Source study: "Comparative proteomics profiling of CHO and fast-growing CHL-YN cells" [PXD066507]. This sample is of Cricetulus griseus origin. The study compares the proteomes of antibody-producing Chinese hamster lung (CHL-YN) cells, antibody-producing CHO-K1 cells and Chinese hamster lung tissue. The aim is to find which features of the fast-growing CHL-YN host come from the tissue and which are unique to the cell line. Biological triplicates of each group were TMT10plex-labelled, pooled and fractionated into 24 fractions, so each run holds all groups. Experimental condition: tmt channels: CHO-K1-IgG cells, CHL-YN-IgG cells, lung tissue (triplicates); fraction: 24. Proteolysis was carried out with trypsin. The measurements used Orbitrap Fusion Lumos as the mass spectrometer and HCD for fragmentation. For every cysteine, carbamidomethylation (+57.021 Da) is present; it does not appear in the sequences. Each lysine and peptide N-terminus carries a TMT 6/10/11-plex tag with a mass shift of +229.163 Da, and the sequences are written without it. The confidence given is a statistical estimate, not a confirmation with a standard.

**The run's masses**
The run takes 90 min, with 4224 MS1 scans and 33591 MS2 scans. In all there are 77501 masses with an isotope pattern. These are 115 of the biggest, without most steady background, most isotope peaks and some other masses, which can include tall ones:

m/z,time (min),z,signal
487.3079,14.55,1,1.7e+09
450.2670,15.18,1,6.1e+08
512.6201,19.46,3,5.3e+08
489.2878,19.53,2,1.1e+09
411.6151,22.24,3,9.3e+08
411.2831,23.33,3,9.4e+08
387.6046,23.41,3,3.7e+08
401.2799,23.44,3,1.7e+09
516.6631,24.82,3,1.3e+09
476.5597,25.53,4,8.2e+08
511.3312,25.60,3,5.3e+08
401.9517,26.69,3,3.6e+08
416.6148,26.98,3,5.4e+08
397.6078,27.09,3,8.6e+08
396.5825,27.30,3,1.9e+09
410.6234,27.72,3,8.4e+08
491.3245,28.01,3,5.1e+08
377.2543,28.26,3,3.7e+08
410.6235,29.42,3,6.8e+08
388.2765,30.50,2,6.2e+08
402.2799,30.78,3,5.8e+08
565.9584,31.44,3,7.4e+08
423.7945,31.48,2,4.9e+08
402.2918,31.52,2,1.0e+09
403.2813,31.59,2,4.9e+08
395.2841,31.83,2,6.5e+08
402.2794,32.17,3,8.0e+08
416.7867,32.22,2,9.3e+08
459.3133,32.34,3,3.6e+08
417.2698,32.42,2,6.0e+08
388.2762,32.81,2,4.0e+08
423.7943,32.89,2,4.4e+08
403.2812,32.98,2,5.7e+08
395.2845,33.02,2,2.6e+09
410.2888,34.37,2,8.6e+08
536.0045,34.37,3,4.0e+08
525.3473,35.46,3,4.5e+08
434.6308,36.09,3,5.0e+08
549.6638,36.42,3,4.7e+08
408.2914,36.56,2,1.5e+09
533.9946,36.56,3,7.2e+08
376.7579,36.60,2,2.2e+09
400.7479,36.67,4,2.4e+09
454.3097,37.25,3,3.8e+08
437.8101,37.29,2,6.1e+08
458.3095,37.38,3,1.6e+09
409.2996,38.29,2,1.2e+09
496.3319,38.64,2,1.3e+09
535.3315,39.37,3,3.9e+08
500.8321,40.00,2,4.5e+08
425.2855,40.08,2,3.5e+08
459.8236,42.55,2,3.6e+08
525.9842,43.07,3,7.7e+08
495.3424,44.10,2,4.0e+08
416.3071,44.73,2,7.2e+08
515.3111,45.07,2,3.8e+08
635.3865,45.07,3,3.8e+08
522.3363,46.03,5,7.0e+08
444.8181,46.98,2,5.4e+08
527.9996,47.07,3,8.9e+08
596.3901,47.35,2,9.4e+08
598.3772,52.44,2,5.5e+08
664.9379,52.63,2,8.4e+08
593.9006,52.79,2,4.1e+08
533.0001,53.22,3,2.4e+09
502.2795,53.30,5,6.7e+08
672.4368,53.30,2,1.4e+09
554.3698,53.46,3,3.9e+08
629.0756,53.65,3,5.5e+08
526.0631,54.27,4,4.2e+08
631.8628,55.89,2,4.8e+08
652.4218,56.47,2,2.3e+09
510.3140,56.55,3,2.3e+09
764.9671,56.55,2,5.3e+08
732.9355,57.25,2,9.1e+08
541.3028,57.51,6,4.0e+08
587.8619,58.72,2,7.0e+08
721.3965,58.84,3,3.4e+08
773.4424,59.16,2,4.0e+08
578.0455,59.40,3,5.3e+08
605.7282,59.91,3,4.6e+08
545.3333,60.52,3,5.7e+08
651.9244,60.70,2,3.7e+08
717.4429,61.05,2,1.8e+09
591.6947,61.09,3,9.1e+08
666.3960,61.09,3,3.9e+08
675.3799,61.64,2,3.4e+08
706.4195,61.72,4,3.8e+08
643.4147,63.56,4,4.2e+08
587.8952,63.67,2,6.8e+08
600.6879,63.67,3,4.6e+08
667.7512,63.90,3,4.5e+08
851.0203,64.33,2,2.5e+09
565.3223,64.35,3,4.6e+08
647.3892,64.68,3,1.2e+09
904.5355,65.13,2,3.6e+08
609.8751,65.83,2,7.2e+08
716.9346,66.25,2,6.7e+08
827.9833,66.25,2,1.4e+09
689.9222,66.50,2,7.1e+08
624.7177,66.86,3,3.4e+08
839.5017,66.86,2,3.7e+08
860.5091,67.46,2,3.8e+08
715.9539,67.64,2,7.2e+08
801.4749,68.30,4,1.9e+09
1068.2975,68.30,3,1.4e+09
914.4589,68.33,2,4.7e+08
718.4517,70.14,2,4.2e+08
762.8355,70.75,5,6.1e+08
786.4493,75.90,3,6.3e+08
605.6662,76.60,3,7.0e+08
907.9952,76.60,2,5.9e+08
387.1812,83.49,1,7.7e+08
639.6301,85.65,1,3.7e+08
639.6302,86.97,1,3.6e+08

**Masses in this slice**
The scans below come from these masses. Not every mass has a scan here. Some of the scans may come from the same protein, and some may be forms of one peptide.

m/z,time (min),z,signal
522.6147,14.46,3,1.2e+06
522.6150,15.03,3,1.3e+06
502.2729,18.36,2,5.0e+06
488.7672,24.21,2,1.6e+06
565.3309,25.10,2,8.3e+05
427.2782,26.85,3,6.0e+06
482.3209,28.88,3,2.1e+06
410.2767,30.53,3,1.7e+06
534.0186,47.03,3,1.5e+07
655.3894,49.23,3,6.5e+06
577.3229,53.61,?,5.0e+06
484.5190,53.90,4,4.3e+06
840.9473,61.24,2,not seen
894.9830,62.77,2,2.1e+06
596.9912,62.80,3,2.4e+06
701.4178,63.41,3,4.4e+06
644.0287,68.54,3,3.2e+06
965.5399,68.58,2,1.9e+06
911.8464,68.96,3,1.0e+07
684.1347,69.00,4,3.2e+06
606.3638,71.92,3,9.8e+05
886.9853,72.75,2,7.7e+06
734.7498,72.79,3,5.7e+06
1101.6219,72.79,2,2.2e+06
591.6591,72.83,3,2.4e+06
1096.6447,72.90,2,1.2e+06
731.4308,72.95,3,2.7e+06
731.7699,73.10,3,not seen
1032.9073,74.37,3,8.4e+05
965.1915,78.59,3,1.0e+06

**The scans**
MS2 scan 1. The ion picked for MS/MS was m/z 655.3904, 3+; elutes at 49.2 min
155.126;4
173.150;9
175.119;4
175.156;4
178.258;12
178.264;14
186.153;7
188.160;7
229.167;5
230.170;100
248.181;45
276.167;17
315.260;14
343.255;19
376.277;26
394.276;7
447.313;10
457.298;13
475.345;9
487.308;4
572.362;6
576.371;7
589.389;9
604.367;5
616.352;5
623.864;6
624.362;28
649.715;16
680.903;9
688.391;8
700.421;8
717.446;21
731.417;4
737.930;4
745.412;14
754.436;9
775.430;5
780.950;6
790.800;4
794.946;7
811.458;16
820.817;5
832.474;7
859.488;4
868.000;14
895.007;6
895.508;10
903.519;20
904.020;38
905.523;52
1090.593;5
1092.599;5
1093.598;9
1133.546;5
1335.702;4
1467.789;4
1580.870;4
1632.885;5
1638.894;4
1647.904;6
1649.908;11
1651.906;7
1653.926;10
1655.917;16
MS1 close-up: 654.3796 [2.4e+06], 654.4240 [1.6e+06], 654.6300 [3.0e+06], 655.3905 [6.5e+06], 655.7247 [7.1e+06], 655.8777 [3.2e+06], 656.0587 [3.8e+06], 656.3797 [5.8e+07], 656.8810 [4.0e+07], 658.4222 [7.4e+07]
Ion assignments: 230.170 = cleaved tag; 315.260 = a_1; 343.255 = b_1; 376.277 = y_1; 457.298 = b_2; 475.345 = y_2; 572.362 = y_3-NH3; 576.371 = a_3; 589.389 = y_3; 604.367 = b_3; 624.362 = b_7 2+; 649.715 = precursor-NH3 3+; 680.903 = y_8 2+; 688.391 = b_8 2+; 700.421 = y_4-NH3; 717.446 = y_4; 745.412 = b_9 2+; 754.436 = y_9 2+; 775.430 = b_5; 794.946 = b_10 2+; 811.458 = y_10 2+; 832.474 = y_5
Suggested sequence: LNFGNKDQNVK (prob. 99%)
From: Zinc finger CCHC domain-containing protein 8 (H671_4g12372, A0A061I7G8)

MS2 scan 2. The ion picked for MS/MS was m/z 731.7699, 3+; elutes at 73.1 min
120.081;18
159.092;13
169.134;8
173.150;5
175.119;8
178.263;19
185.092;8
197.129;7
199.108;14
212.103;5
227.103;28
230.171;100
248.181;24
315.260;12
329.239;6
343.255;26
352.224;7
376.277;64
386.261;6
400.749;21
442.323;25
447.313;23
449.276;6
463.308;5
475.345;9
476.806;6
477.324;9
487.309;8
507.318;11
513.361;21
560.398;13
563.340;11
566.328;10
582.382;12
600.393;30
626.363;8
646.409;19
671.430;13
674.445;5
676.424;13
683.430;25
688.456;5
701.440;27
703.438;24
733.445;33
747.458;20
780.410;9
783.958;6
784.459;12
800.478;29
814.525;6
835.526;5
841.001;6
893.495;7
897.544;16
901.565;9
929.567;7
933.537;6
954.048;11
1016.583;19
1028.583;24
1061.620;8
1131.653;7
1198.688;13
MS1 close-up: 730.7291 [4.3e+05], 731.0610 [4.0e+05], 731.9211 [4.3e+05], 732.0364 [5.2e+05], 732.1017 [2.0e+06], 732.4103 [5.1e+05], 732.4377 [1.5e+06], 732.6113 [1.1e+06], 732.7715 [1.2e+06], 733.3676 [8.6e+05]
Ion assignments: 120.081 = imm(F); 230.171 = cleaved tag; 329.239 = b_1; 376.277 = y_1; 447.313 = y_2; 560.398 = y_3; 563.340 = b_3; 671.430 = y_4-NH3; 676.424 = b_4; 688.456 = y_4; 733.445 = b_5; 835.526 = y_5; 929.567 = b_7; 1061.620 = y_7; 1131.653 = b_9
Suggested sequence: VSFLGPVTTPEFQLAK picked at isotope +1 (prob. 90%)
From: Rac GTPase-activating protein 1 (Racgap1, G3HX62)

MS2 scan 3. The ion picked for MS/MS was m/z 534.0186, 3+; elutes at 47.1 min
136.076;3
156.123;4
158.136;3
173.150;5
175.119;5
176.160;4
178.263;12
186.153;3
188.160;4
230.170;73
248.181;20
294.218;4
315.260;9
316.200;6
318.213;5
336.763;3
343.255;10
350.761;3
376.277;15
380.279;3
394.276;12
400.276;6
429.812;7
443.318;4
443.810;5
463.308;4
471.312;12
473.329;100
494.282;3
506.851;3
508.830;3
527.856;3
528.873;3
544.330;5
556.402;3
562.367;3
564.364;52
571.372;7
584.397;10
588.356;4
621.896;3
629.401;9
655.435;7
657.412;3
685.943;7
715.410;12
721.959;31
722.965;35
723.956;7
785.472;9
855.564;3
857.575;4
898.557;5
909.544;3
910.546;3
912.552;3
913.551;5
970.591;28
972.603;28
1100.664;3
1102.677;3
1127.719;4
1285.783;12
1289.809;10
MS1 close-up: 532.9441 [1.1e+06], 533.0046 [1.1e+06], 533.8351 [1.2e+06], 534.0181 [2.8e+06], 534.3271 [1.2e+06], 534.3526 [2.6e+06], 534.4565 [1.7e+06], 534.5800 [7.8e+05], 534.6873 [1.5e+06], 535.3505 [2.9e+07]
Ion assignments: 230.170 = cleaved tag; 315.260 = a_1; 343.255 = b_1; 376.277 = y_1; 400.276 = b_2; 443.318 = a_3; 471.312 = b_3; 473.329 = y_2; 506.851 = b_6 2+; 508.830 = y_5 2+; 544.330 = internal AKD; 556.402 = a_4; 564.364 = b_7 2+; 584.397 = b_4; 588.356 = y_3; 629.401 = y_8 2+; 655.435 = b_5; 657.412 = internal IAKD; 1127.719 = b_7
Suggested sequence: LGAIAKDPK (prob. 99%)
From: Collagen alpha-2(VI) chain (Col6a2, A0A8C2LE95)

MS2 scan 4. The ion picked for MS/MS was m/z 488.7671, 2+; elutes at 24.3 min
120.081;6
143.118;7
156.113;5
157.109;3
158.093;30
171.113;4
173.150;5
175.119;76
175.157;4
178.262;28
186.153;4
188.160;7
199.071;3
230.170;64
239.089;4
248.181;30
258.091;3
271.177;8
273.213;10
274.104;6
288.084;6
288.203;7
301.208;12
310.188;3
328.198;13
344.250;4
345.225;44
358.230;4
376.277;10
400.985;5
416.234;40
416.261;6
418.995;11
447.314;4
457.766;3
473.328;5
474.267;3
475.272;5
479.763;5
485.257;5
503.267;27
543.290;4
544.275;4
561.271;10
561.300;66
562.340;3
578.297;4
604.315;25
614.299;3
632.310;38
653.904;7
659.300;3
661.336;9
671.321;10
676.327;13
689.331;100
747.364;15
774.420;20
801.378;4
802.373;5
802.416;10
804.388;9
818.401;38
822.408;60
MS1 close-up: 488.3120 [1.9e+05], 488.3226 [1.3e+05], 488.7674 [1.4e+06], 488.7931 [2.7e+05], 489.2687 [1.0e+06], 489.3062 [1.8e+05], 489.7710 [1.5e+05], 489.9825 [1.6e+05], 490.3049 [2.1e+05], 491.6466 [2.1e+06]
Ion assignments: 143.118 = internal GL-CO; 157.109 = y_1-H2O; 158.093 = y_1-NH3; 171.113 = internal GL; 175.119 = y_1; 230.170 = cleaved tag; 271.177 = y_2-NH3; 273.213 = a_1; 274.104 = internal SEG; 288.203 = y_2; 301.208 = b_1; 328.198 = y_3-NH3; 345.225 = y_3; 416.234 = b_2; 474.267 = y_4; 475.272 = a_3; 479.763 = precursor-H2O 2+; 485.257 = b_3-H2O; 503.267 = b_3; 543.290 = y_5-H2O; 544.275 = y_5-NH3; 561.300 = y_5; 604.315 = a_4; 614.299 = b_4-H2O; 632.310 = b_4; 659.300 = y_6-NH3; 661.336 = a_5; 671.321 = b_5-H2O; 676.327 = y_6; 689.331 = b_5; 774.420 = a_6; 802.416 = b_6
Suggested sequence: ADSEGLR (prob. 99%)
From: asparaginase (Aspg, A0A3L7HLA2)

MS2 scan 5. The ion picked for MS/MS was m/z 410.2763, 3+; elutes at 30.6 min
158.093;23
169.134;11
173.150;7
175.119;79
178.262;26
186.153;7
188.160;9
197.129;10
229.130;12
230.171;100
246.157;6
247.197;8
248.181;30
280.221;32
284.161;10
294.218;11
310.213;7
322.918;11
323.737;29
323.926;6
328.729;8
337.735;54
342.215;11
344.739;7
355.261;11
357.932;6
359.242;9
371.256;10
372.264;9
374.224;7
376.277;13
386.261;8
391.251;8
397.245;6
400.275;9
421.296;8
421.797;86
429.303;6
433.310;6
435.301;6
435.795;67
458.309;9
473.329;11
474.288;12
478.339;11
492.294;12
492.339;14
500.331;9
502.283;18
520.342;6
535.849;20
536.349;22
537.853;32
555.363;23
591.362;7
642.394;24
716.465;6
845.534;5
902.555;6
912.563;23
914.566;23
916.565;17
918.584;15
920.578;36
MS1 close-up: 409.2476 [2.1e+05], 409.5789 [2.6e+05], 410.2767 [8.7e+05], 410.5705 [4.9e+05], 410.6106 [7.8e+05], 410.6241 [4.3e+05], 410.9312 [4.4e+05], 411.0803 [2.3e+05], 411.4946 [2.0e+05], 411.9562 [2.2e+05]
Ion assignments: 158.093 = y_1-NH3; 175.119 = y_1; 229.130 = y_2-NH3; 230.171 = cleaved tag; 246.157 = y_2; 284.161 = internal SPV; 294.218 = b_1 2+; 310.213 = internal PVL; 328.729 = b_2-H2O 2+; 337.735 = b_2 2+; 342.215 = y_3-NH3; 359.242 = y_3; 386.261 = b_3 2+; 397.245 = internal SPVL; 435.795 = b_4 2+; 458.309 = y_4; 492.339 = b_5 2+; 555.363 = y_5; 642.394 = y_6
Suggested sequence: KSPVLAR (prob. 99%)
From: Lethal(2) giant larvae protein homolog 1 (Llgl1, A0A8C2LPP6)

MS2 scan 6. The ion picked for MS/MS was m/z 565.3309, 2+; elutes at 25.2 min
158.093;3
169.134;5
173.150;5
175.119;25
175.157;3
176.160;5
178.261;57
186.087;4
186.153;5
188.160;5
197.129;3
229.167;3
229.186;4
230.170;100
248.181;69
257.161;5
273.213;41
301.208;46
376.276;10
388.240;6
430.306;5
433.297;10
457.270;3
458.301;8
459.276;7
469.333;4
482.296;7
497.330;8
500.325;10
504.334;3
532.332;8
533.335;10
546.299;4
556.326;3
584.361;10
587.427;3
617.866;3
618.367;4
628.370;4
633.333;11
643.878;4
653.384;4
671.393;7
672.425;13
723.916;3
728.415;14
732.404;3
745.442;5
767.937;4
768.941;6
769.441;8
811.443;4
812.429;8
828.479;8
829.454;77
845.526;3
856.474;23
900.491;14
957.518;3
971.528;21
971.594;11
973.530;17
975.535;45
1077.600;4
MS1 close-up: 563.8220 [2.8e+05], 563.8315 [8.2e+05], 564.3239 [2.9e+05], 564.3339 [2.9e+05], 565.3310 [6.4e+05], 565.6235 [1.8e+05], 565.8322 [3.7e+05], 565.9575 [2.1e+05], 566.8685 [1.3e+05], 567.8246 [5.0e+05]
Ion assignments: 158.093 = y_1-NH3; 175.119 = y_1; 230.170 = cleaved tag; 257.161 = y_2-NH3; 273.213 = a_1; 301.208 = b_1; 469.333 = a_3; 497.330 = b_3; 546.299 = y_5; 556.326 = precursor-H2O 2+; 584.361 = b_4; 633.333 = y_6; 653.384 = b_5-H2O; 671.393 = b_5; 728.415 = b_6; 732.404 = y_7; 811.443 = y_8-H2O; 812.429 = y_8-NH3; 828.479 = a_7; 829.454 = y_8; 856.474 = b_7
Suggested sequence: APVSSGQVR (prob. 99%)
From: F-box/LRR-repeat protein 6 (Fbxl6, A0A3L7I2A5)

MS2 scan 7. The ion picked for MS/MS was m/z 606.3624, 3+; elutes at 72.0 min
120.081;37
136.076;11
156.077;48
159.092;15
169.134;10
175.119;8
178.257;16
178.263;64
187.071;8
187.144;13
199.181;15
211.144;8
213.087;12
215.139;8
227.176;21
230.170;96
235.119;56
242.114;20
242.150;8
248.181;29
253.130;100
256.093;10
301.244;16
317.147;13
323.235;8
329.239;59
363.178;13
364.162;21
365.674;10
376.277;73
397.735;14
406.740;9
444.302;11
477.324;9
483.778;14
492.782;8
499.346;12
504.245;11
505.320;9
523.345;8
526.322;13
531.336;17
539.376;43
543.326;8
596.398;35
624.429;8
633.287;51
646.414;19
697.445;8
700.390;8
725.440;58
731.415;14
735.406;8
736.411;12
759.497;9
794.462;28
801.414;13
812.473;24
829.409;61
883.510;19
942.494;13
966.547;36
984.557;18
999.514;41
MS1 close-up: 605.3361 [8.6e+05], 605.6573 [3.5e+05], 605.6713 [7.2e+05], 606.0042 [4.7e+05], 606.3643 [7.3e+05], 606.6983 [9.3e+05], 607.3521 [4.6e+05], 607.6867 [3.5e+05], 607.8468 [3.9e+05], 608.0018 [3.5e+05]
Ion assignments: 156.077 = y_1; 230.170 = cleaved tag; 235.119 = y_2-H2O; 253.130 = y_2; 301.244 = a_1; 329.239 = b_1; 363.178 = y_3-H2O; 364.162 = y_3-NH3; 539.376 = b_3; 596.398 = b_4; 697.445 = a_5; 725.440 = b_5; 736.411 = y_14-NH3 2+; 794.462 = b_6-H2O; 812.473 = b_6; 883.510 = b_7; 966.547 = b_8-H2O; 984.557 = b_8
Suggested sequence: VPLGESATLLLIQPH (prob. 99%)
From: Angiotensinogen (Agt, A0A9J7FMV8)

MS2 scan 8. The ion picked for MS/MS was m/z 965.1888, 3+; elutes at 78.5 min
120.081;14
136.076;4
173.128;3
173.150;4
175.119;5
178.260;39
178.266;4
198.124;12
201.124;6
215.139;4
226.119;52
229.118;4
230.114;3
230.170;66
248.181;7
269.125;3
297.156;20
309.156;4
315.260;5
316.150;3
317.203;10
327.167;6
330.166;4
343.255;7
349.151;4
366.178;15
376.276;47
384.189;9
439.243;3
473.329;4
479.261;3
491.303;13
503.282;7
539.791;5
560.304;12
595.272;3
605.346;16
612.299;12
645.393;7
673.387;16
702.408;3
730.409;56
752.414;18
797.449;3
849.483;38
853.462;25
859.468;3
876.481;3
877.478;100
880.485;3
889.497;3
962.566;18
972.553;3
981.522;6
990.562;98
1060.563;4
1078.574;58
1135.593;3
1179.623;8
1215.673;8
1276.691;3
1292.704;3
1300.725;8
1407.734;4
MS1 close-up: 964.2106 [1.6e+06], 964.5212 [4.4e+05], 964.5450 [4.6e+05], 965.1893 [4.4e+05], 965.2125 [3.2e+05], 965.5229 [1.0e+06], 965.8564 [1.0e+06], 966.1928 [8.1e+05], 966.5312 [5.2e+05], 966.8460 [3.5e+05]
Ion assignments: 120.081 = imm(F); 173.128 = internal SI-CO; 198.124 = internal PQ-CO; 201.124 = internal SI; 215.139 = internal LT; 226.119 = internal PQ; 229.118 = internal ID; 230.114 = internal QT; 230.170 = cleaved tag; 297.156 = internal PQA; 309.156 = internal TPQ-H2O; 316.150 = internal SID; 317.203 = b_1; 327.167 = internal TPQ; 330.166 = internal DLT; 376.276 = y_1; 384.189 = internal PQAS; 491.303 = y_2; 503.282 = b_2; 539.791 = y_7 2+; 560.304 = b_3; 605.346 = y_3; 612.299 = internal PQASID; 645.393 = a_4; 673.387 = b_4; 730.409 = b_5; 752.414 = y_4; 849.483 = a_6; 853.462 = y_5; 859.468 = b_6-H2O; 877.478 = b_6; 962.566 = a_7; 972.553 = b_7-H2O; 981.522 = y_6; 990.562 = b_7; 1060.563 = y_7-H2O; 1078.574 = y_7; 1179.623 = y_8; 1215.673 = b_9; 1292.704 = y_9; 1407.734 = y_10
Suggested sequence: SWGLGFLPQASIDLTPQTFNDK (prob. 99%)
From: DnaJ homolog subfamily C member 10 (H671_6g15452, A0A061HZF8)

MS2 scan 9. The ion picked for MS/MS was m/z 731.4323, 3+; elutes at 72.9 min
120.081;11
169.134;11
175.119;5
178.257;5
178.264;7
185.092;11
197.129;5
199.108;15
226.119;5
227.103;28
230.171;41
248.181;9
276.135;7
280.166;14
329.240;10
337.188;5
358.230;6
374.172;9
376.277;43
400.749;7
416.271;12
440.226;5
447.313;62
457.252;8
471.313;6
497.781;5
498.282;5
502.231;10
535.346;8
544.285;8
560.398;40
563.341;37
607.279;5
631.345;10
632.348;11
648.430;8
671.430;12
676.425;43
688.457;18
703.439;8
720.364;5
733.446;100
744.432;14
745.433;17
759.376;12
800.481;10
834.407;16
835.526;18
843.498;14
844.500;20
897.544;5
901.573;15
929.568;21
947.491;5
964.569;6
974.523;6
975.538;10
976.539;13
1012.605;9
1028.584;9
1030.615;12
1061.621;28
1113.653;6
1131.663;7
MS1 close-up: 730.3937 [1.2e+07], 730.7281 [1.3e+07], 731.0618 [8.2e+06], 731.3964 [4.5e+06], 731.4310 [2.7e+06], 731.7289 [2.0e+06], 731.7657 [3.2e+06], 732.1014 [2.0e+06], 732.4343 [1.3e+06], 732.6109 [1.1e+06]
Ion assignments: 120.081 = imm(F); 169.134 = internal PV-CO; 197.129 = internal PV; 199.108 = internal TP; 227.103 = internal PE; 230.171 = cleaved tag; 276.135 = internal FQ; 329.240 = b_1; 374.172 = internal PEF; 376.277 = y_1; 416.271 = b_2; 447.313 = y_2; 502.231 = internal PEFQ; 535.346 = a_3; 560.398 = y_3; 563.341 = b_3; 648.430 = a_4; 671.430 = y_4-NH3; 676.425 = b_4; 688.457 = y_4; 733.446 = b_5; 835.526 = y_5; 901.573 = a_7; 929.568 = b_7; 964.569 = y_6; 1012.605 = b_8-H2O; 1030.615 = b_8; 1061.621 = y_7; 1113.653 = b_9-H2O; 1131.663 = b_9
Suggested sequence: VSFLGPVTTPEFQLAK (prob. 99%)
From: Rac GTPase-activating protein 1 (Racgap1, G3HX62)

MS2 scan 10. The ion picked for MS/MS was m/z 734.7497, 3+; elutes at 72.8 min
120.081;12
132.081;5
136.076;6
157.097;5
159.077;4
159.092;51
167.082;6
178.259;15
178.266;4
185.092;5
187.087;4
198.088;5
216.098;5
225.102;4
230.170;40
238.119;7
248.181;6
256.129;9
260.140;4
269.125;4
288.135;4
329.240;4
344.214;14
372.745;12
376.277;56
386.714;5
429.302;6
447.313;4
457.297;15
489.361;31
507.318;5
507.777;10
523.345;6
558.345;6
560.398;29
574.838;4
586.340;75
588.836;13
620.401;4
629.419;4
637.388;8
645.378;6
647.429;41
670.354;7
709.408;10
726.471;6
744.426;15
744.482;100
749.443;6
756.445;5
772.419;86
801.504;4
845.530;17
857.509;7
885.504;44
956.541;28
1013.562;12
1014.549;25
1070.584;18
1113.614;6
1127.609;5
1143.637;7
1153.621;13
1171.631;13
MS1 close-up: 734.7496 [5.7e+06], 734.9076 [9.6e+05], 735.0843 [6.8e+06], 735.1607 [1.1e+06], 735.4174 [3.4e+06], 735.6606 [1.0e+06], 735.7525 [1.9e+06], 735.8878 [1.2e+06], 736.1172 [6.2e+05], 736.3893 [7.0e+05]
Ion assignments: 157.097 = internal PS-CO; 159.077 = internal GT; 159.092 = imm(W); 167.082 = internal PS-H2O; 185.092 = internal PS; 198.088 = internal GGT-H2O; 216.098 = internal GGT; 230.170 = cleaved tag; 238.119 = internal PSA-H2O; 256.129 = internal PSA; 260.140 = internal TW-CO; 288.135 = internal TW; 344.214 = b_1; 372.745 = y_5 2+; 376.277 = y_1; 429.302 = a_2; 457.297 = b_2; 489.361 = y_2; 558.345 = a_3; 560.398 = y_3; 586.340 = b_3; 629.419 = y_4-H2O; 647.429 = y_4; 726.471 = y_5-H2O; 744.426 = a_4; 744.482 = y_5; 772.419 = b_4; 845.530 = y_6; 857.509 = a_5; 885.504 = b_5; 956.541 = b_6; 1013.562 = b_7; 1070.584 = b_8; 1143.637 = a_9; 1153.621 = b_9-H2O; 1171.631 = b_9
Suggested sequence: NLEWIAGGTWTPSALK (prob. 99%)
From: Collagen alpha-2(VI) chain (Col6a2, A0A8C2LE95)

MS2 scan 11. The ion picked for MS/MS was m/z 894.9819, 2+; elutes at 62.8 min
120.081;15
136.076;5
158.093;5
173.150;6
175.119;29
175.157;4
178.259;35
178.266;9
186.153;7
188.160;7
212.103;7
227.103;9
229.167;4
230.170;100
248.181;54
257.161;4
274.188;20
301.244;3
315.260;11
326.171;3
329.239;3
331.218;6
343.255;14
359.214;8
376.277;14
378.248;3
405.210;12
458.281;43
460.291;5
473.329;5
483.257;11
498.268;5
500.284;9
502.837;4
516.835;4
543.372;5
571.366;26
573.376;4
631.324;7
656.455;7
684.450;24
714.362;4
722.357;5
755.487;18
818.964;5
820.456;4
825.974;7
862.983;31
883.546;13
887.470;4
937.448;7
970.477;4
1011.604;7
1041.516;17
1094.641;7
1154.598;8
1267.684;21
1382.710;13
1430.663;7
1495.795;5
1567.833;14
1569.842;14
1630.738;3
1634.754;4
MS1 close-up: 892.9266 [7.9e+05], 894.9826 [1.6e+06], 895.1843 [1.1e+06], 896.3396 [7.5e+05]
Ion assignments: 158.093 = y_1-NH3; 175.119 = y_1; 230.170 = cleaved tag; 257.161 = y_2-NH3; 274.188 = y_2; 315.260 = a_1; 326.171 = internal PEV; 343.255 = b_1; 458.281 = b_2; 483.257 = y_4-NH3; 500.284 = y_4; 543.372 = a_3; 571.366 = b_3; 631.324 = y_5; 656.455 = a_4; 684.450 = b_4; 714.362 = y_6-CH4SO; 755.487 = b_5; 862.983 = precursor-CH4SO 2+; 883.546 = b_6; 970.477 = y_8-CH4SO; 1011.604 = b_7; 1041.516 = y_9-CH4SO; 1094.641 = b_8-CH4SO; 1154.598 = y_10-CH4SO; 1267.684 = y_11-CH4SO; 1382.710 = y_12-CH4SO
Suggested sequence: LDLIAQQM[Oxidation]MPEVR (prob. 95%)
From: ATPase, H+ transporting, lysosomal V1 subunit E1 (Atp6v1e1, A0A8C2MES9)

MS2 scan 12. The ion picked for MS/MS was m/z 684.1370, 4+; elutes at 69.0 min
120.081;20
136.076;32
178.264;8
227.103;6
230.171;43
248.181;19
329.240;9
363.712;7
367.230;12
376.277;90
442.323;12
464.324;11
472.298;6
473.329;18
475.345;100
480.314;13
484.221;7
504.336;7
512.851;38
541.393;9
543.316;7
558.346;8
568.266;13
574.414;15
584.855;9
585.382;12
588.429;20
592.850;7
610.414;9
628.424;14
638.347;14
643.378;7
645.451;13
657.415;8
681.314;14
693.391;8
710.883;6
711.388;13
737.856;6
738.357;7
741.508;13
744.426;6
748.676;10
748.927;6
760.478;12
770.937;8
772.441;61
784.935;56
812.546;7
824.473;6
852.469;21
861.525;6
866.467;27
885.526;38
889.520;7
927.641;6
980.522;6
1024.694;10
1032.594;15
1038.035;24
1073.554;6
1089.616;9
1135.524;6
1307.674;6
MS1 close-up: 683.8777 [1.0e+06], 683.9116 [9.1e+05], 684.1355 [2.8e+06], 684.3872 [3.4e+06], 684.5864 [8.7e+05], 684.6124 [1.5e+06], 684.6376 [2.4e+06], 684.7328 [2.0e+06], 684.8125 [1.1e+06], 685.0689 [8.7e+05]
Ion assignments: 136.076 = imm(Y); 230.171 = cleaved tag; 329.240 = b_1; 376.277 = y_1; 442.323 = b_2; 475.345 = y_2; 541.393 = b_3; 588.429 = y_3; 610.414 = b_4-H2O; 628.424 = b_4; 741.508 = b_5; 784.935 = b_14 2+; 812.546 = b_6; 866.467 = b_15 2+; 889.520 = y_6; 980.522 = b_17 2+; 1038.035 = b_18 2+; 1073.554 = b_19 2+
Suggested sequence: VLVSLAAGGRDEGNYLDDALVK (prob. 99%)
From: Annexin (Anxa4, A0A8C2LTE8)

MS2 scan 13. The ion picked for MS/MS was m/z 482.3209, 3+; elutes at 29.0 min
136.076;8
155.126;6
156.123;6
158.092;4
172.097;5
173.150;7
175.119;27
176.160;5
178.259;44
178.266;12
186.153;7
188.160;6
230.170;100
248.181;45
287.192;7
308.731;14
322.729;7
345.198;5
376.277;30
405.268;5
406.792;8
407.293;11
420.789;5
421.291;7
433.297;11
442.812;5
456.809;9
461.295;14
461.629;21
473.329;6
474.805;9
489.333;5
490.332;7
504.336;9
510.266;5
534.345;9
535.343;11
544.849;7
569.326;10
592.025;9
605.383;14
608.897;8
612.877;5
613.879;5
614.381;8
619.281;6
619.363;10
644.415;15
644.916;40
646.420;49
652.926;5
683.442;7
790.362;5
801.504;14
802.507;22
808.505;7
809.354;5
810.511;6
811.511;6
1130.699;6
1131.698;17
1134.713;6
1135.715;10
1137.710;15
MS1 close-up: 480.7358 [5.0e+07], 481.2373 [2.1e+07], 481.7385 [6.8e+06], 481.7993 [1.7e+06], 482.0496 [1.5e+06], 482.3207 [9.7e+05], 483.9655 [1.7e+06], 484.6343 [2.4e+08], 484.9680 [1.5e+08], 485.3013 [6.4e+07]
Ion assignments: 230.170 = cleaved tag; 287.192 = b_1; 322.729 = b_2 2+; 376.277 = y_1; 420.789 = b_4 2+; 433.297 = y_2; 534.345 = y_3; 535.343 = b_7 2+; 605.383 = y_4; 801.504 = y_6
Suggested sequence: GKPVATGK (prob. 90%)
From: Fucose-1-phosphate guanylyltransferase (Fpgt, A0A9J7F9P1)

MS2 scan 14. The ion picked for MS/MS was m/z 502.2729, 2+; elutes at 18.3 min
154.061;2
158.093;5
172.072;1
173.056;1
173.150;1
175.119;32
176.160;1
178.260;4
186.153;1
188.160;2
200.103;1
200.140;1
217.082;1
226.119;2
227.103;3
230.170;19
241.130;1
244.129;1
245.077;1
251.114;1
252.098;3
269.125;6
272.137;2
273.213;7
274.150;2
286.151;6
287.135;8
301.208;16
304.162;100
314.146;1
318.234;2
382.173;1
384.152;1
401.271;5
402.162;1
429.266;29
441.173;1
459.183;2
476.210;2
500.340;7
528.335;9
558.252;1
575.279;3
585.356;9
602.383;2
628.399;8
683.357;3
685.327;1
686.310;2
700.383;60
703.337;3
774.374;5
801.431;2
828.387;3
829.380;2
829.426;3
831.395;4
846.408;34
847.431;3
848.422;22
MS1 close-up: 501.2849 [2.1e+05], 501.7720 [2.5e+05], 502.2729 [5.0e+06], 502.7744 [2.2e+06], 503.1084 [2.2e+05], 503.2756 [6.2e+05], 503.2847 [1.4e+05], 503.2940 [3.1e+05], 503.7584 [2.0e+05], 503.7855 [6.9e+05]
Ion assignments: 158.093 = y_1-NH3; 173.056 = internal GD; 175.119 = y_1; 217.082 = internal DE-CO; 230.170 = cleaved tag; 245.077 = internal DE; 273.213 = a_1; 286.151 = y_2-H2O; 287.135 = y_2-NH3; 301.208 = b_1; 304.162 = y_2; 401.271 = a_2; 402.162 = y_3-NH3; 429.266 = b_2; 459.183 = y_4-NH3; 476.210 = y_4; 500.340 = a_3; 528.335 = b_3; 558.252 = y_5-NH3; 575.279 = y_5; 585.356 = b_4; 683.357 = b_5-NH3; 685.327 = y_6-H2O; 686.310 = y_6-NH3; 700.383 = b_5; 703.337 = y_6; 801.431 = a_6; 829.426 = b_6
Suggested sequence: AQVGDER (prob. 99%)
From: Basal cell adhesion molecule (Bcam, A0A9J7KD52)

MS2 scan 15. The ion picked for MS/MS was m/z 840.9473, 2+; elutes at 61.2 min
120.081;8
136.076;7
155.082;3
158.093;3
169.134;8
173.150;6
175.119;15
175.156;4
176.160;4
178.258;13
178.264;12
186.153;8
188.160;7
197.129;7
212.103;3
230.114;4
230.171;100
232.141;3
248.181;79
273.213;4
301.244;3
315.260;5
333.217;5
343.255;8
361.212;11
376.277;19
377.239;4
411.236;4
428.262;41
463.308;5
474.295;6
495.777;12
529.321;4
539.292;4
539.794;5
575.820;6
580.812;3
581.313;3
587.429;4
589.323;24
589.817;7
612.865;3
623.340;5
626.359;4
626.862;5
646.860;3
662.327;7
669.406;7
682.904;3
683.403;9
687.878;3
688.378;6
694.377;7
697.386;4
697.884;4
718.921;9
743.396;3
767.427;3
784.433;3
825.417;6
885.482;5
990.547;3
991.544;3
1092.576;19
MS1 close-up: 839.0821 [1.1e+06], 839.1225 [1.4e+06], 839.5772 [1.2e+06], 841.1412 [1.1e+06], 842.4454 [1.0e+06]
Ion assignments: 230.171 = cleaved tag; 333.217 = a_1; 361.212 = b_1; 376.277 = y_1; 463.308 = y_2; 474.295 = b_2; 589.323 = b_3; 623.340 = y_3; 694.377 = y_4; 743.396 = b_5; 825.417 = y_5; 1092.576 = y_8
Suggested sequence: MLDPGLMACSK (prob. 99%)
From: CCAAT/enhancer-binding protein zeta (Cebpz, G3HX93)

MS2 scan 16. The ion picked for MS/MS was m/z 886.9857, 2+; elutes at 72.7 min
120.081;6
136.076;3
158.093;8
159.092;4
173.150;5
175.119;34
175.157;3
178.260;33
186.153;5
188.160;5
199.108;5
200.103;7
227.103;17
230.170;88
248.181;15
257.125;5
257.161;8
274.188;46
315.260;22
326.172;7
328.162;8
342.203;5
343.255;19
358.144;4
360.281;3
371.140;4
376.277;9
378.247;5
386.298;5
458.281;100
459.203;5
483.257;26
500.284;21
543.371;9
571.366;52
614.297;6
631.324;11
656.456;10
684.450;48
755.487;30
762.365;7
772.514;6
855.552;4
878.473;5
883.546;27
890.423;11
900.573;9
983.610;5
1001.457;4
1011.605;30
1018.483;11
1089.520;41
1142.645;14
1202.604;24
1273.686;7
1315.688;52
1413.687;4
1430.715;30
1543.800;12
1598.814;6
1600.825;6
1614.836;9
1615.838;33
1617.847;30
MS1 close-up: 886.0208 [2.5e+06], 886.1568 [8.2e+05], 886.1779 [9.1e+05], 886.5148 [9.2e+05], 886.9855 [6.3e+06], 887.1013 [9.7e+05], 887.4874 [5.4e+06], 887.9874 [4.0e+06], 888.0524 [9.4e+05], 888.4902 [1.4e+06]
Relative to scan 11, the neutral mass is about 15.99 Da lighter. The peaks in common include scan 11's b_4, b_5, b_6, b_7, y_1, y_2, y_4 and y_5.
Ion assignments: 158.093 = y_1-NH3; 175.119 = y_1; 199.108 = internal PE-CO; 200.103 = internal AQ; 227.103 = internal PE; 230.170 = cleaved tag; 257.125 = internal QQ; 257.161 = y_2-NH3; 274.188 = y_2; 315.260 = a_1; 326.172 = internal PEV; 328.162 = internal AQQ; 342.203 = internal DLI; 343.255 = b_1; 358.144 = internal MPE; 458.281 = b_2; 459.203 = internal AQQM; 483.257 = y_4-NH3; 500.284 = y_4; 543.371 = a_3; 571.366 = b_3; 614.297 = y_5-NH3; 631.324 = y_5; 656.456 = a_4; 684.450 = b_4; 755.487 = b_5; 762.365 = y_6; 855.552 = a_6; 878.473 = precursor-NH3 2+; 883.546 = b_6; 890.423 = y_7; 983.610 = a_7; 1001.457 = y_8-NH3; 1011.605 = b_7; 1018.483 = y_8; 1089.520 = y_9; 1142.645 = b_8; 1202.604 = y_10; 1273.686 = b_9; 1315.688 = y_11; 1413.687 = y_12-NH3; 1430.715 = y_12
Suggested sequence: LDLIAQQMMPEVR (prob. 99%)
From: ATPase, H+ transporting, lysosomal V1 subunit E1 (Atp6v1e1, A0A8C2MES9)

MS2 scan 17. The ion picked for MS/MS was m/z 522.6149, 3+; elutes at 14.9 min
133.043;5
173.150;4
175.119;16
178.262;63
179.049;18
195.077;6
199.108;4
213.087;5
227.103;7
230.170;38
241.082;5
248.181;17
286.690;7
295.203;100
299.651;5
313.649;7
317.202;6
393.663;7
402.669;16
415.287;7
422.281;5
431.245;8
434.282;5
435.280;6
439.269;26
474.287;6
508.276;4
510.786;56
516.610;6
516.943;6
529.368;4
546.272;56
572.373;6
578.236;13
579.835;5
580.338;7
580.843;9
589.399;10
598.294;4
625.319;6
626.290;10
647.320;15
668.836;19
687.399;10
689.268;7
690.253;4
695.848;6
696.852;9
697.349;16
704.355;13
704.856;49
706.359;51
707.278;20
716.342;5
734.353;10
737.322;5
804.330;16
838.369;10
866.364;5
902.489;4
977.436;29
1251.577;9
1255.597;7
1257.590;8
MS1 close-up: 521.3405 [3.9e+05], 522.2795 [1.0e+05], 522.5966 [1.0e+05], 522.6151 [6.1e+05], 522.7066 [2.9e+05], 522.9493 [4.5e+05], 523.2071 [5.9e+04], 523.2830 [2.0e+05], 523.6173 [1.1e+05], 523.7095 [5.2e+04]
Ion assignments: 175.119 = y_1; 230.170 = cleaved tag; 286.690 = y_3-NH3 2+; 295.203 = y_3 2+; 317.202 = b_1; 431.245 = b_3; 510.786 = y_7 2+; 516.610 = precursor-H2O 3+; 516.943 = precursor-NH3 3+; 546.272 = b_4; 572.373 = y_3-NH3; 589.399 = y_3; 625.319 = y_10 2+; 647.320 = b_5; 687.399 = y_4-NH3; 706.359 = a_6; 716.342 = b_6-H2O; 734.353 = b_6; 902.489 = y_6-NH3; 977.436 = b_8
Suggested sequence: SGGDTSQN[Deamidated]GKR (prob. 99%)
From: TBC1 domain family member 5 (Tbc1d5, A0A9J7JAR7)

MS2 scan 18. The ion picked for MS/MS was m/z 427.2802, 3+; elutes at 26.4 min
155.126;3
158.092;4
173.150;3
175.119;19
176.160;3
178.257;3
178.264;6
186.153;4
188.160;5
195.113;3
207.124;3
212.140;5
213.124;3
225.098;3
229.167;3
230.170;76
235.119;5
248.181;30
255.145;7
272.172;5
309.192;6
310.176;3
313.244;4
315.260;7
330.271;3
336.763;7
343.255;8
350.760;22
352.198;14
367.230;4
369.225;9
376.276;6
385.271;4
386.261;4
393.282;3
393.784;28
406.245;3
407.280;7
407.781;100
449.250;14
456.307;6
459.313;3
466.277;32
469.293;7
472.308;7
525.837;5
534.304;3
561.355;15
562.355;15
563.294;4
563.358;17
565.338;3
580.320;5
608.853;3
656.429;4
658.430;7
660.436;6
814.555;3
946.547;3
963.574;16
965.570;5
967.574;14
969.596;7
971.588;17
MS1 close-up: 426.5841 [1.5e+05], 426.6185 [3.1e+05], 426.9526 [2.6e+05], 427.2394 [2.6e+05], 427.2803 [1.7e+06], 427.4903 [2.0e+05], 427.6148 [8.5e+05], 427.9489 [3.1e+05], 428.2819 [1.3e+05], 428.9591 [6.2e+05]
Ion assignments: 158.092 = y_1-NH3; 175.119 = y_1; 195.113 = internal PP; 230.170 = cleaved tag; 255.145 = y_2-NH3; 272.172 = y_2; 315.260 = a_1; 343.255 = b_1; 350.760 = b_2 2+; 352.198 = y_3-NH3; 369.225 = y_3; 407.781 = b_3 2+; 449.250 = y_4-NH3; 456.307 = b_4 2+; 466.277 = y_4; 469.293 = y_6 2+; 472.308 = internal KN; 563.294 = y_5-NH3; 580.320 = y_5; 814.555 = b_3
Suggested sequence: IKNPPPR (prob. 99%)
From: Angiotensinogen (Agt, A0A9J7FMV8)

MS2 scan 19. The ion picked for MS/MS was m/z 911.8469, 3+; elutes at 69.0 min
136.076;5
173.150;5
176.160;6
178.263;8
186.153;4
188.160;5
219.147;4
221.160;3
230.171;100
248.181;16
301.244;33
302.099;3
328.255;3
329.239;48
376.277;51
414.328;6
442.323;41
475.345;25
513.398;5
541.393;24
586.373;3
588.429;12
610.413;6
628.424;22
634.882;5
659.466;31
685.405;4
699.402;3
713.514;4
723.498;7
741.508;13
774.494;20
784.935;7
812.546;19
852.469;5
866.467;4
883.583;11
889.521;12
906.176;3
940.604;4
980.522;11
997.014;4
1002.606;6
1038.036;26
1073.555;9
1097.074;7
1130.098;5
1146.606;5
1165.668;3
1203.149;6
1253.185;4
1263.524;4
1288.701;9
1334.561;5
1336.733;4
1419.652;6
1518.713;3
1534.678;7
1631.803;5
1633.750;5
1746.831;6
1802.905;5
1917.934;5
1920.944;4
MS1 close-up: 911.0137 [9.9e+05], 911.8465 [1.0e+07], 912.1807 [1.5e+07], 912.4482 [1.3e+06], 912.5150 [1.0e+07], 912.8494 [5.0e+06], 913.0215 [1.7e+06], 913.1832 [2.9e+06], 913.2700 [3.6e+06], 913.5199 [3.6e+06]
Same neutral mass as scan 12, in a different charge state and at about the same time. Shared peaks include that scan's b_15 2+, b_17 2+, b_18 2+, b_19 2+, y_1, y_2, y_3 and y_6.
Ion assignments: 136.076 = imm(Y); 230.171 = cleaved tag; 301.244 = a_1; 302.099 = internal DEG; 329.239 = b_1; 376.277 = y_1; 414.328 = a_2; 442.323 = b_2; 475.345 = y_2; 513.398 = a_3; 541.393 = b_3; 588.429 = y_3; 610.413 = b_4-H2O; 628.424 = b_4; 634.882 = b_11 2+; 659.466 = y_4; 699.402 = b_12 2+; 713.514 = a_5; 723.498 = b_5-H2O; 741.508 = b_5; 774.494 = y_5; 784.935 = b_14 2+; 812.546 = b_6; 866.467 = b_15 2+; 883.583 = b_7; 889.521 = y_6; 906.176 = precursor-NH3 3+; 940.604 = b_8; 980.522 = b_17 2+; 997.014 = y_17 2+; 1002.606 = y_7; 1038.036 = b_18 2+; 1073.555 = b_19 2+; 1097.074 = y_19 2+; 1130.098 = b_20 2+; 1146.606 = y_20 2+; 1165.668 = y_8; 1203.149 = y_21 2+; 1336.733 = y_10
Suggested sequence: VLVSLAAGGRDEGNYLDDALVK (prob. 99%)
From: Annexin (Anxa4, A0A8C2LTE8)

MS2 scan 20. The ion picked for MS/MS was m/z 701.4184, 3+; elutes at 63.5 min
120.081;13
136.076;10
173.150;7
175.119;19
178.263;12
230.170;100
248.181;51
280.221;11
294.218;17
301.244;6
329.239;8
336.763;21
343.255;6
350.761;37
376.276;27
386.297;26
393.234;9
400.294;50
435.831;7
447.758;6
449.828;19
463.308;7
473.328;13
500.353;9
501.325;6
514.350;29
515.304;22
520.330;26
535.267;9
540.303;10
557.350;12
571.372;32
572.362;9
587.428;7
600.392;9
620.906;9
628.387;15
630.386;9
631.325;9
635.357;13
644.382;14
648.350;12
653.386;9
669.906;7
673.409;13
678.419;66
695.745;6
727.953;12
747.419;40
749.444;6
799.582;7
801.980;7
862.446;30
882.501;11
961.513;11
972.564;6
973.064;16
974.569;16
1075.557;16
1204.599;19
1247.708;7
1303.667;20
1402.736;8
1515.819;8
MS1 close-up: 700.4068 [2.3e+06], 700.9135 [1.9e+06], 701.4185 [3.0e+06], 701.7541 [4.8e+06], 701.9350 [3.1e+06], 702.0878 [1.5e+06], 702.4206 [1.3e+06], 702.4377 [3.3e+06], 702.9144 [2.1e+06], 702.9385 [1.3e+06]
Ion assignments: 175.119 = y_1; 230.170 = cleaved tag; 294.218 = b_1 2+; 350.761 = b_2 2+; 400.294 = b_3 2+; 449.828 = b_4 2+; 514.350 = b_5 2+; 535.267 = y_4; 571.372 = b_6 2+; 587.428 = b_1; 620.906 = b_7 2+; 631.325 = y_5-NH3; 648.350 = y_5; 669.906 = b_8-NH3 2+; 678.419 = b_8 2+; 695.745 = precursor-NH3 3+; 727.953 = b_9 2+; 747.419 = y_6; 799.582 = b_3; 862.446 = y_7; 961.513 = y_8; 1075.557 = y_9; 1204.599 = y_10; 1303.667 = y_11; 1402.736 = y_12; 1515.819 = y_13
Suggested sequence: KLVVENVDVLTQMR (prob. 99%)
From: Nck-associated protein 1 (Nckap1, A0A8C2MBB1)

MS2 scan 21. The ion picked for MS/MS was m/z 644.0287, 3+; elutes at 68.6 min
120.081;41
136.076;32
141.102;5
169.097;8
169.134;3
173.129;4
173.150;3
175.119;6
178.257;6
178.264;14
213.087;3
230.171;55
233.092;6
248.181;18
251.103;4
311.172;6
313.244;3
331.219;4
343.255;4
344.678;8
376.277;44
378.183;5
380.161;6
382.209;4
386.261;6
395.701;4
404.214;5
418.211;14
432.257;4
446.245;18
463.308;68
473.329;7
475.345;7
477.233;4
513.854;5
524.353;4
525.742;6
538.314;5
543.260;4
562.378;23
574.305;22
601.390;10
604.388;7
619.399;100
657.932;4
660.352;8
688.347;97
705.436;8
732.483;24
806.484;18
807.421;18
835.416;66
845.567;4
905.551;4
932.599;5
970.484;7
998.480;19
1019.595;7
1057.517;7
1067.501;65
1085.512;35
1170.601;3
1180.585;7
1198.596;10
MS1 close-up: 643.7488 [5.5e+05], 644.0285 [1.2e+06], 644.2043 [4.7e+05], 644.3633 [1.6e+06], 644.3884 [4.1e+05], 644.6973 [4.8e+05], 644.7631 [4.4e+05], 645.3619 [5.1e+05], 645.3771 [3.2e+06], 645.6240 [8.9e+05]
Ion assignments: 120.081 = imm(F); 136.076 = imm(Y); 230.171 = cleaved tag; 233.092 = internal YS-H2O; 251.103 = internal YS; 331.219 = b_1; 376.277 = y_1; 446.245 = b_2; 463.308 = y_2; 562.378 = y_3; 574.305 = b_3; 601.390 = y_4-H2O; 619.399 = y_4; 660.352 = a_4; 688.347 = b_4; 732.483 = y_5; 807.421 = a_5; 835.416 = b_5; 845.567 = y_6; 932.599 = y_7; 970.484 = a_6; 998.480 = b_6; 1057.517 = a_7; 1067.501 = b_7-H2O; 1085.512 = b_7; 1170.601 = a_8; 1180.585 = b_8-H2O; 1198.596 = b_8
Suggested sequence: TDQNFYSLLGVSK (prob. 99%)
From: DnaJ homolog subfamily C member 10 (H671_6g15452, A0A061HZF8)

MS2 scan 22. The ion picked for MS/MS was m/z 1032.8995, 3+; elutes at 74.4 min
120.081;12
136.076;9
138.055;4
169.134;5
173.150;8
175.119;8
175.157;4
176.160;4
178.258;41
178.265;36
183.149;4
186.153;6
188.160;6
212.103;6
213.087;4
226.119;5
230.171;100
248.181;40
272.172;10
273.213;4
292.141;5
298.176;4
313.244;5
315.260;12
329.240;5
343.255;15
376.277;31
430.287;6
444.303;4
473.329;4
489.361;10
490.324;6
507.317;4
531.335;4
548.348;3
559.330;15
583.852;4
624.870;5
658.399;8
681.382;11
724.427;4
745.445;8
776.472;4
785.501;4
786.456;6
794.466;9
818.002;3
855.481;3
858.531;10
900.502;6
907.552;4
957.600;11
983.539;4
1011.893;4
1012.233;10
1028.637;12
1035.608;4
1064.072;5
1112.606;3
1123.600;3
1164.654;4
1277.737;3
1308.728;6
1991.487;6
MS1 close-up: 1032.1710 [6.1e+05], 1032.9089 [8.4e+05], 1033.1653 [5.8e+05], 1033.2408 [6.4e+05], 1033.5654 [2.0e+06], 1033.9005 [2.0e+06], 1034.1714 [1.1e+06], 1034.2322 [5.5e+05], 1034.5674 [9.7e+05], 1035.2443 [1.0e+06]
Ion assignments: 120.081 = imm(F); 230.171 = cleaved tag; 298.176 = internal TVP; 315.260 = a_1; 343.255 = b_1; 376.277 = y_1; 489.361 = y_2; 490.324 = b_2; 624.870 = b_10-H2O 2+; 745.445 = b_5; 858.531 = b_6; 957.600 = b_7; 1028.637 = b_8
Suggested sequence: IFGPTIVAHTVPNPDPVTMFQ[Deamidated]DIK (prob. 65%)
From: Rac GTPase-activating protein 1 (Racgap1, G3HX62), if the peptide is right

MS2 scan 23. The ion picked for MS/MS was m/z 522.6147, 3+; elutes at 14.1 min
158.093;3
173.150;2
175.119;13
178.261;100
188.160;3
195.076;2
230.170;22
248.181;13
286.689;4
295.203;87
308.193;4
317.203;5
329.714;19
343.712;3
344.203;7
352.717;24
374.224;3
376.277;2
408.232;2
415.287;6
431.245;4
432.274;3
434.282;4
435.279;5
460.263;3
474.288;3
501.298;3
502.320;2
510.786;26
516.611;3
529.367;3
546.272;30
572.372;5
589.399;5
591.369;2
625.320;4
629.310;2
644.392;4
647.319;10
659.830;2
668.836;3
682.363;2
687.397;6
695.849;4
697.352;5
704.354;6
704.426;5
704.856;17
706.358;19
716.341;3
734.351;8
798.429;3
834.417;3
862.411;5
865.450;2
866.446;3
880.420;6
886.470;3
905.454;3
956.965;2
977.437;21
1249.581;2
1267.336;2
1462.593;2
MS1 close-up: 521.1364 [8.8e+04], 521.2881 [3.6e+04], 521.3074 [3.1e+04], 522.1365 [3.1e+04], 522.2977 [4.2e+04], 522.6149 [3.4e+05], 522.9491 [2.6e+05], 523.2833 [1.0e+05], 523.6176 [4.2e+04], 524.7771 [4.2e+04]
The same precursor as scan 17. Shared peaks include that scan's b_5, b_6, b_8, y_1, y_3, y_3 2+, y_7 2+ and y_10 2+.
Ion assignments: 158.093 = y_1-NH3; 175.119 = y_1; 230.170 = cleaved tag; 286.689 = y_3-NH3 2+; 295.203 = y_3 2+; 317.203 = b_1; 344.203 = y_4-NH3 2+; 352.717 = y_4 2+; 374.224 = b_2; 408.232 = y_5-NH3 2+; 415.287 = internal GK; 431.245 = b_3; 460.263 = y_6 2+; 510.786 = y_7 2+; 516.611 = precursor-H2O 3+; 546.272 = b_4; 572.372 = y_3-NH3; 589.399 = y_3; 625.320 = y_10 2+; 629.310 = b_5-H2O; 647.319 = b_5; 687.397 = y_4-NH3; 704.426 = y_4; 706.358 = a_6; 716.341 = b_6-H2O; 734.351 = b_6; 834.417 = a_7; 862.411 = b_7; 977.437 = b_8
Suggested sequence: SGGDTSQN[Deamidated]GKR (prob. 99%)
From: TBC1 domain family member 5 (Tbc1d5, A0A9J7JAR7)

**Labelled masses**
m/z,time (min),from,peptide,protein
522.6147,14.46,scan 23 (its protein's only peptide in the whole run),SGGDTSQN[Deamidated]GKR,Tbc1d5 (rests on one peptide)
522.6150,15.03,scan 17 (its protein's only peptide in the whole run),SGGDTSQN[Deamidated]GKR,Tbc1d5 (rests on one peptide)
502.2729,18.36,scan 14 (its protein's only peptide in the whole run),AQVGDER,Bcam (rests on one peptide)
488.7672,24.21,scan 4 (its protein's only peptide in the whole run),ADSEGLR,Aspg (rests on one peptide)
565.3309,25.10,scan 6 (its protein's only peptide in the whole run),APVSSGQVR,Fbxl6 (rests on one peptide)
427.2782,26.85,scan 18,IKNPPPR,Agt
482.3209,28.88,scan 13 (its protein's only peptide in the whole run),GKPVATGK,Fpgt (rests on one peptide)
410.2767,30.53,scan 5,KSPVLAR,Llgl1
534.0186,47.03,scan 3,LGAIAKDPK,Col6a2
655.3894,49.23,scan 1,LNFGNKDQNVK,Zinc finger CCHC domain-containing protein 8 (A0A061I7G8)
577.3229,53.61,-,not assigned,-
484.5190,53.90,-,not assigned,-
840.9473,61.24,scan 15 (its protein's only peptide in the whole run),MLDPGLMACSK,Cebpz (rests on one peptide)
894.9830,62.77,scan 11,LDLIAQQM[Oxidation]MPEVR,Atp6v1e1
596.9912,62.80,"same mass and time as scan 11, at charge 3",LDLIAQQM[Oxidation]MPEVR,Atp6v1e1
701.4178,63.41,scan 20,KLVVENVDVLTQMR,Nckap1
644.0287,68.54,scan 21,TDQNFYSLLGVSK,DnaJ homolog subfamily C member 10 (A0A061HZF8)
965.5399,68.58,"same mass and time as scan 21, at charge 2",TDQNFYSLLGVSK,DnaJ homolog subfamily C member 10 (A0A061HZF8)
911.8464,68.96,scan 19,VLVSLAAGGRDEGNYLDDALVK,Anxa4
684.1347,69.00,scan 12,VLVSLAAGGRDEGNYLDDALVK,Anxa4
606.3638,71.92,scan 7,VPLGESATLLLIQPH,Agt
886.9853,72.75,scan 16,LDLIAQQMMPEVR,Atp6v1e1
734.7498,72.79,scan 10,NLEWIAGGTWTPSALK,Col6a2
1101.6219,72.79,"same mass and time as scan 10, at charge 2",NLEWIAGGTWTPSALK,Col6a2
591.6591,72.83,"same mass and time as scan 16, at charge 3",LDLIAQQMMPEVR,Atp6v1e1
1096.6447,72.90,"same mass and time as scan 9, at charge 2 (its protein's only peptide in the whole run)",VSFLGPVTTPEFQLAK,Racgap1 (rests on one peptide)
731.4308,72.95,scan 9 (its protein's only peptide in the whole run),VSFLGPVTTPEFQLAK,Racgap1 (rests on one peptide)
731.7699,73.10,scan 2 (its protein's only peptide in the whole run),VSFLGPVTTPEFQLAK picked at isotope +1,Racgap1 (rests on one peptide)
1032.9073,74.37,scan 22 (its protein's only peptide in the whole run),IFGPTIVAHTVPNPDPVTMFQ[Deamidated]DIK (uncertain),"Racgap1, if the peptide is right (rests on one peptide)"
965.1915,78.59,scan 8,SWGLGFLPQASIDLTPQTFNDK,DnaJ homolog subfamily C member 10 (A0A061HZF8)

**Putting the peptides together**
- Scans 3 and 10: 2 peptides of Collagen alpha-2(VI) chain (Col6a2, A0A8C2LE95). These scans cover residues 652-660 and 700-715 of its 1026 residues.
- Scans 7 and 18: 2 peptides of Angiotensinogen (Agt, A0A9J7FMV8). These scans cover residues 339-353 and 374-380 of its 491 residues.
- Scans 8 and 21: 2 peptides of DnaJ homolog subfamily C member 10 (H671_6g15452, A0A061HZF8). These scans cover residues 32-44 and 662-683 of its 838 residues.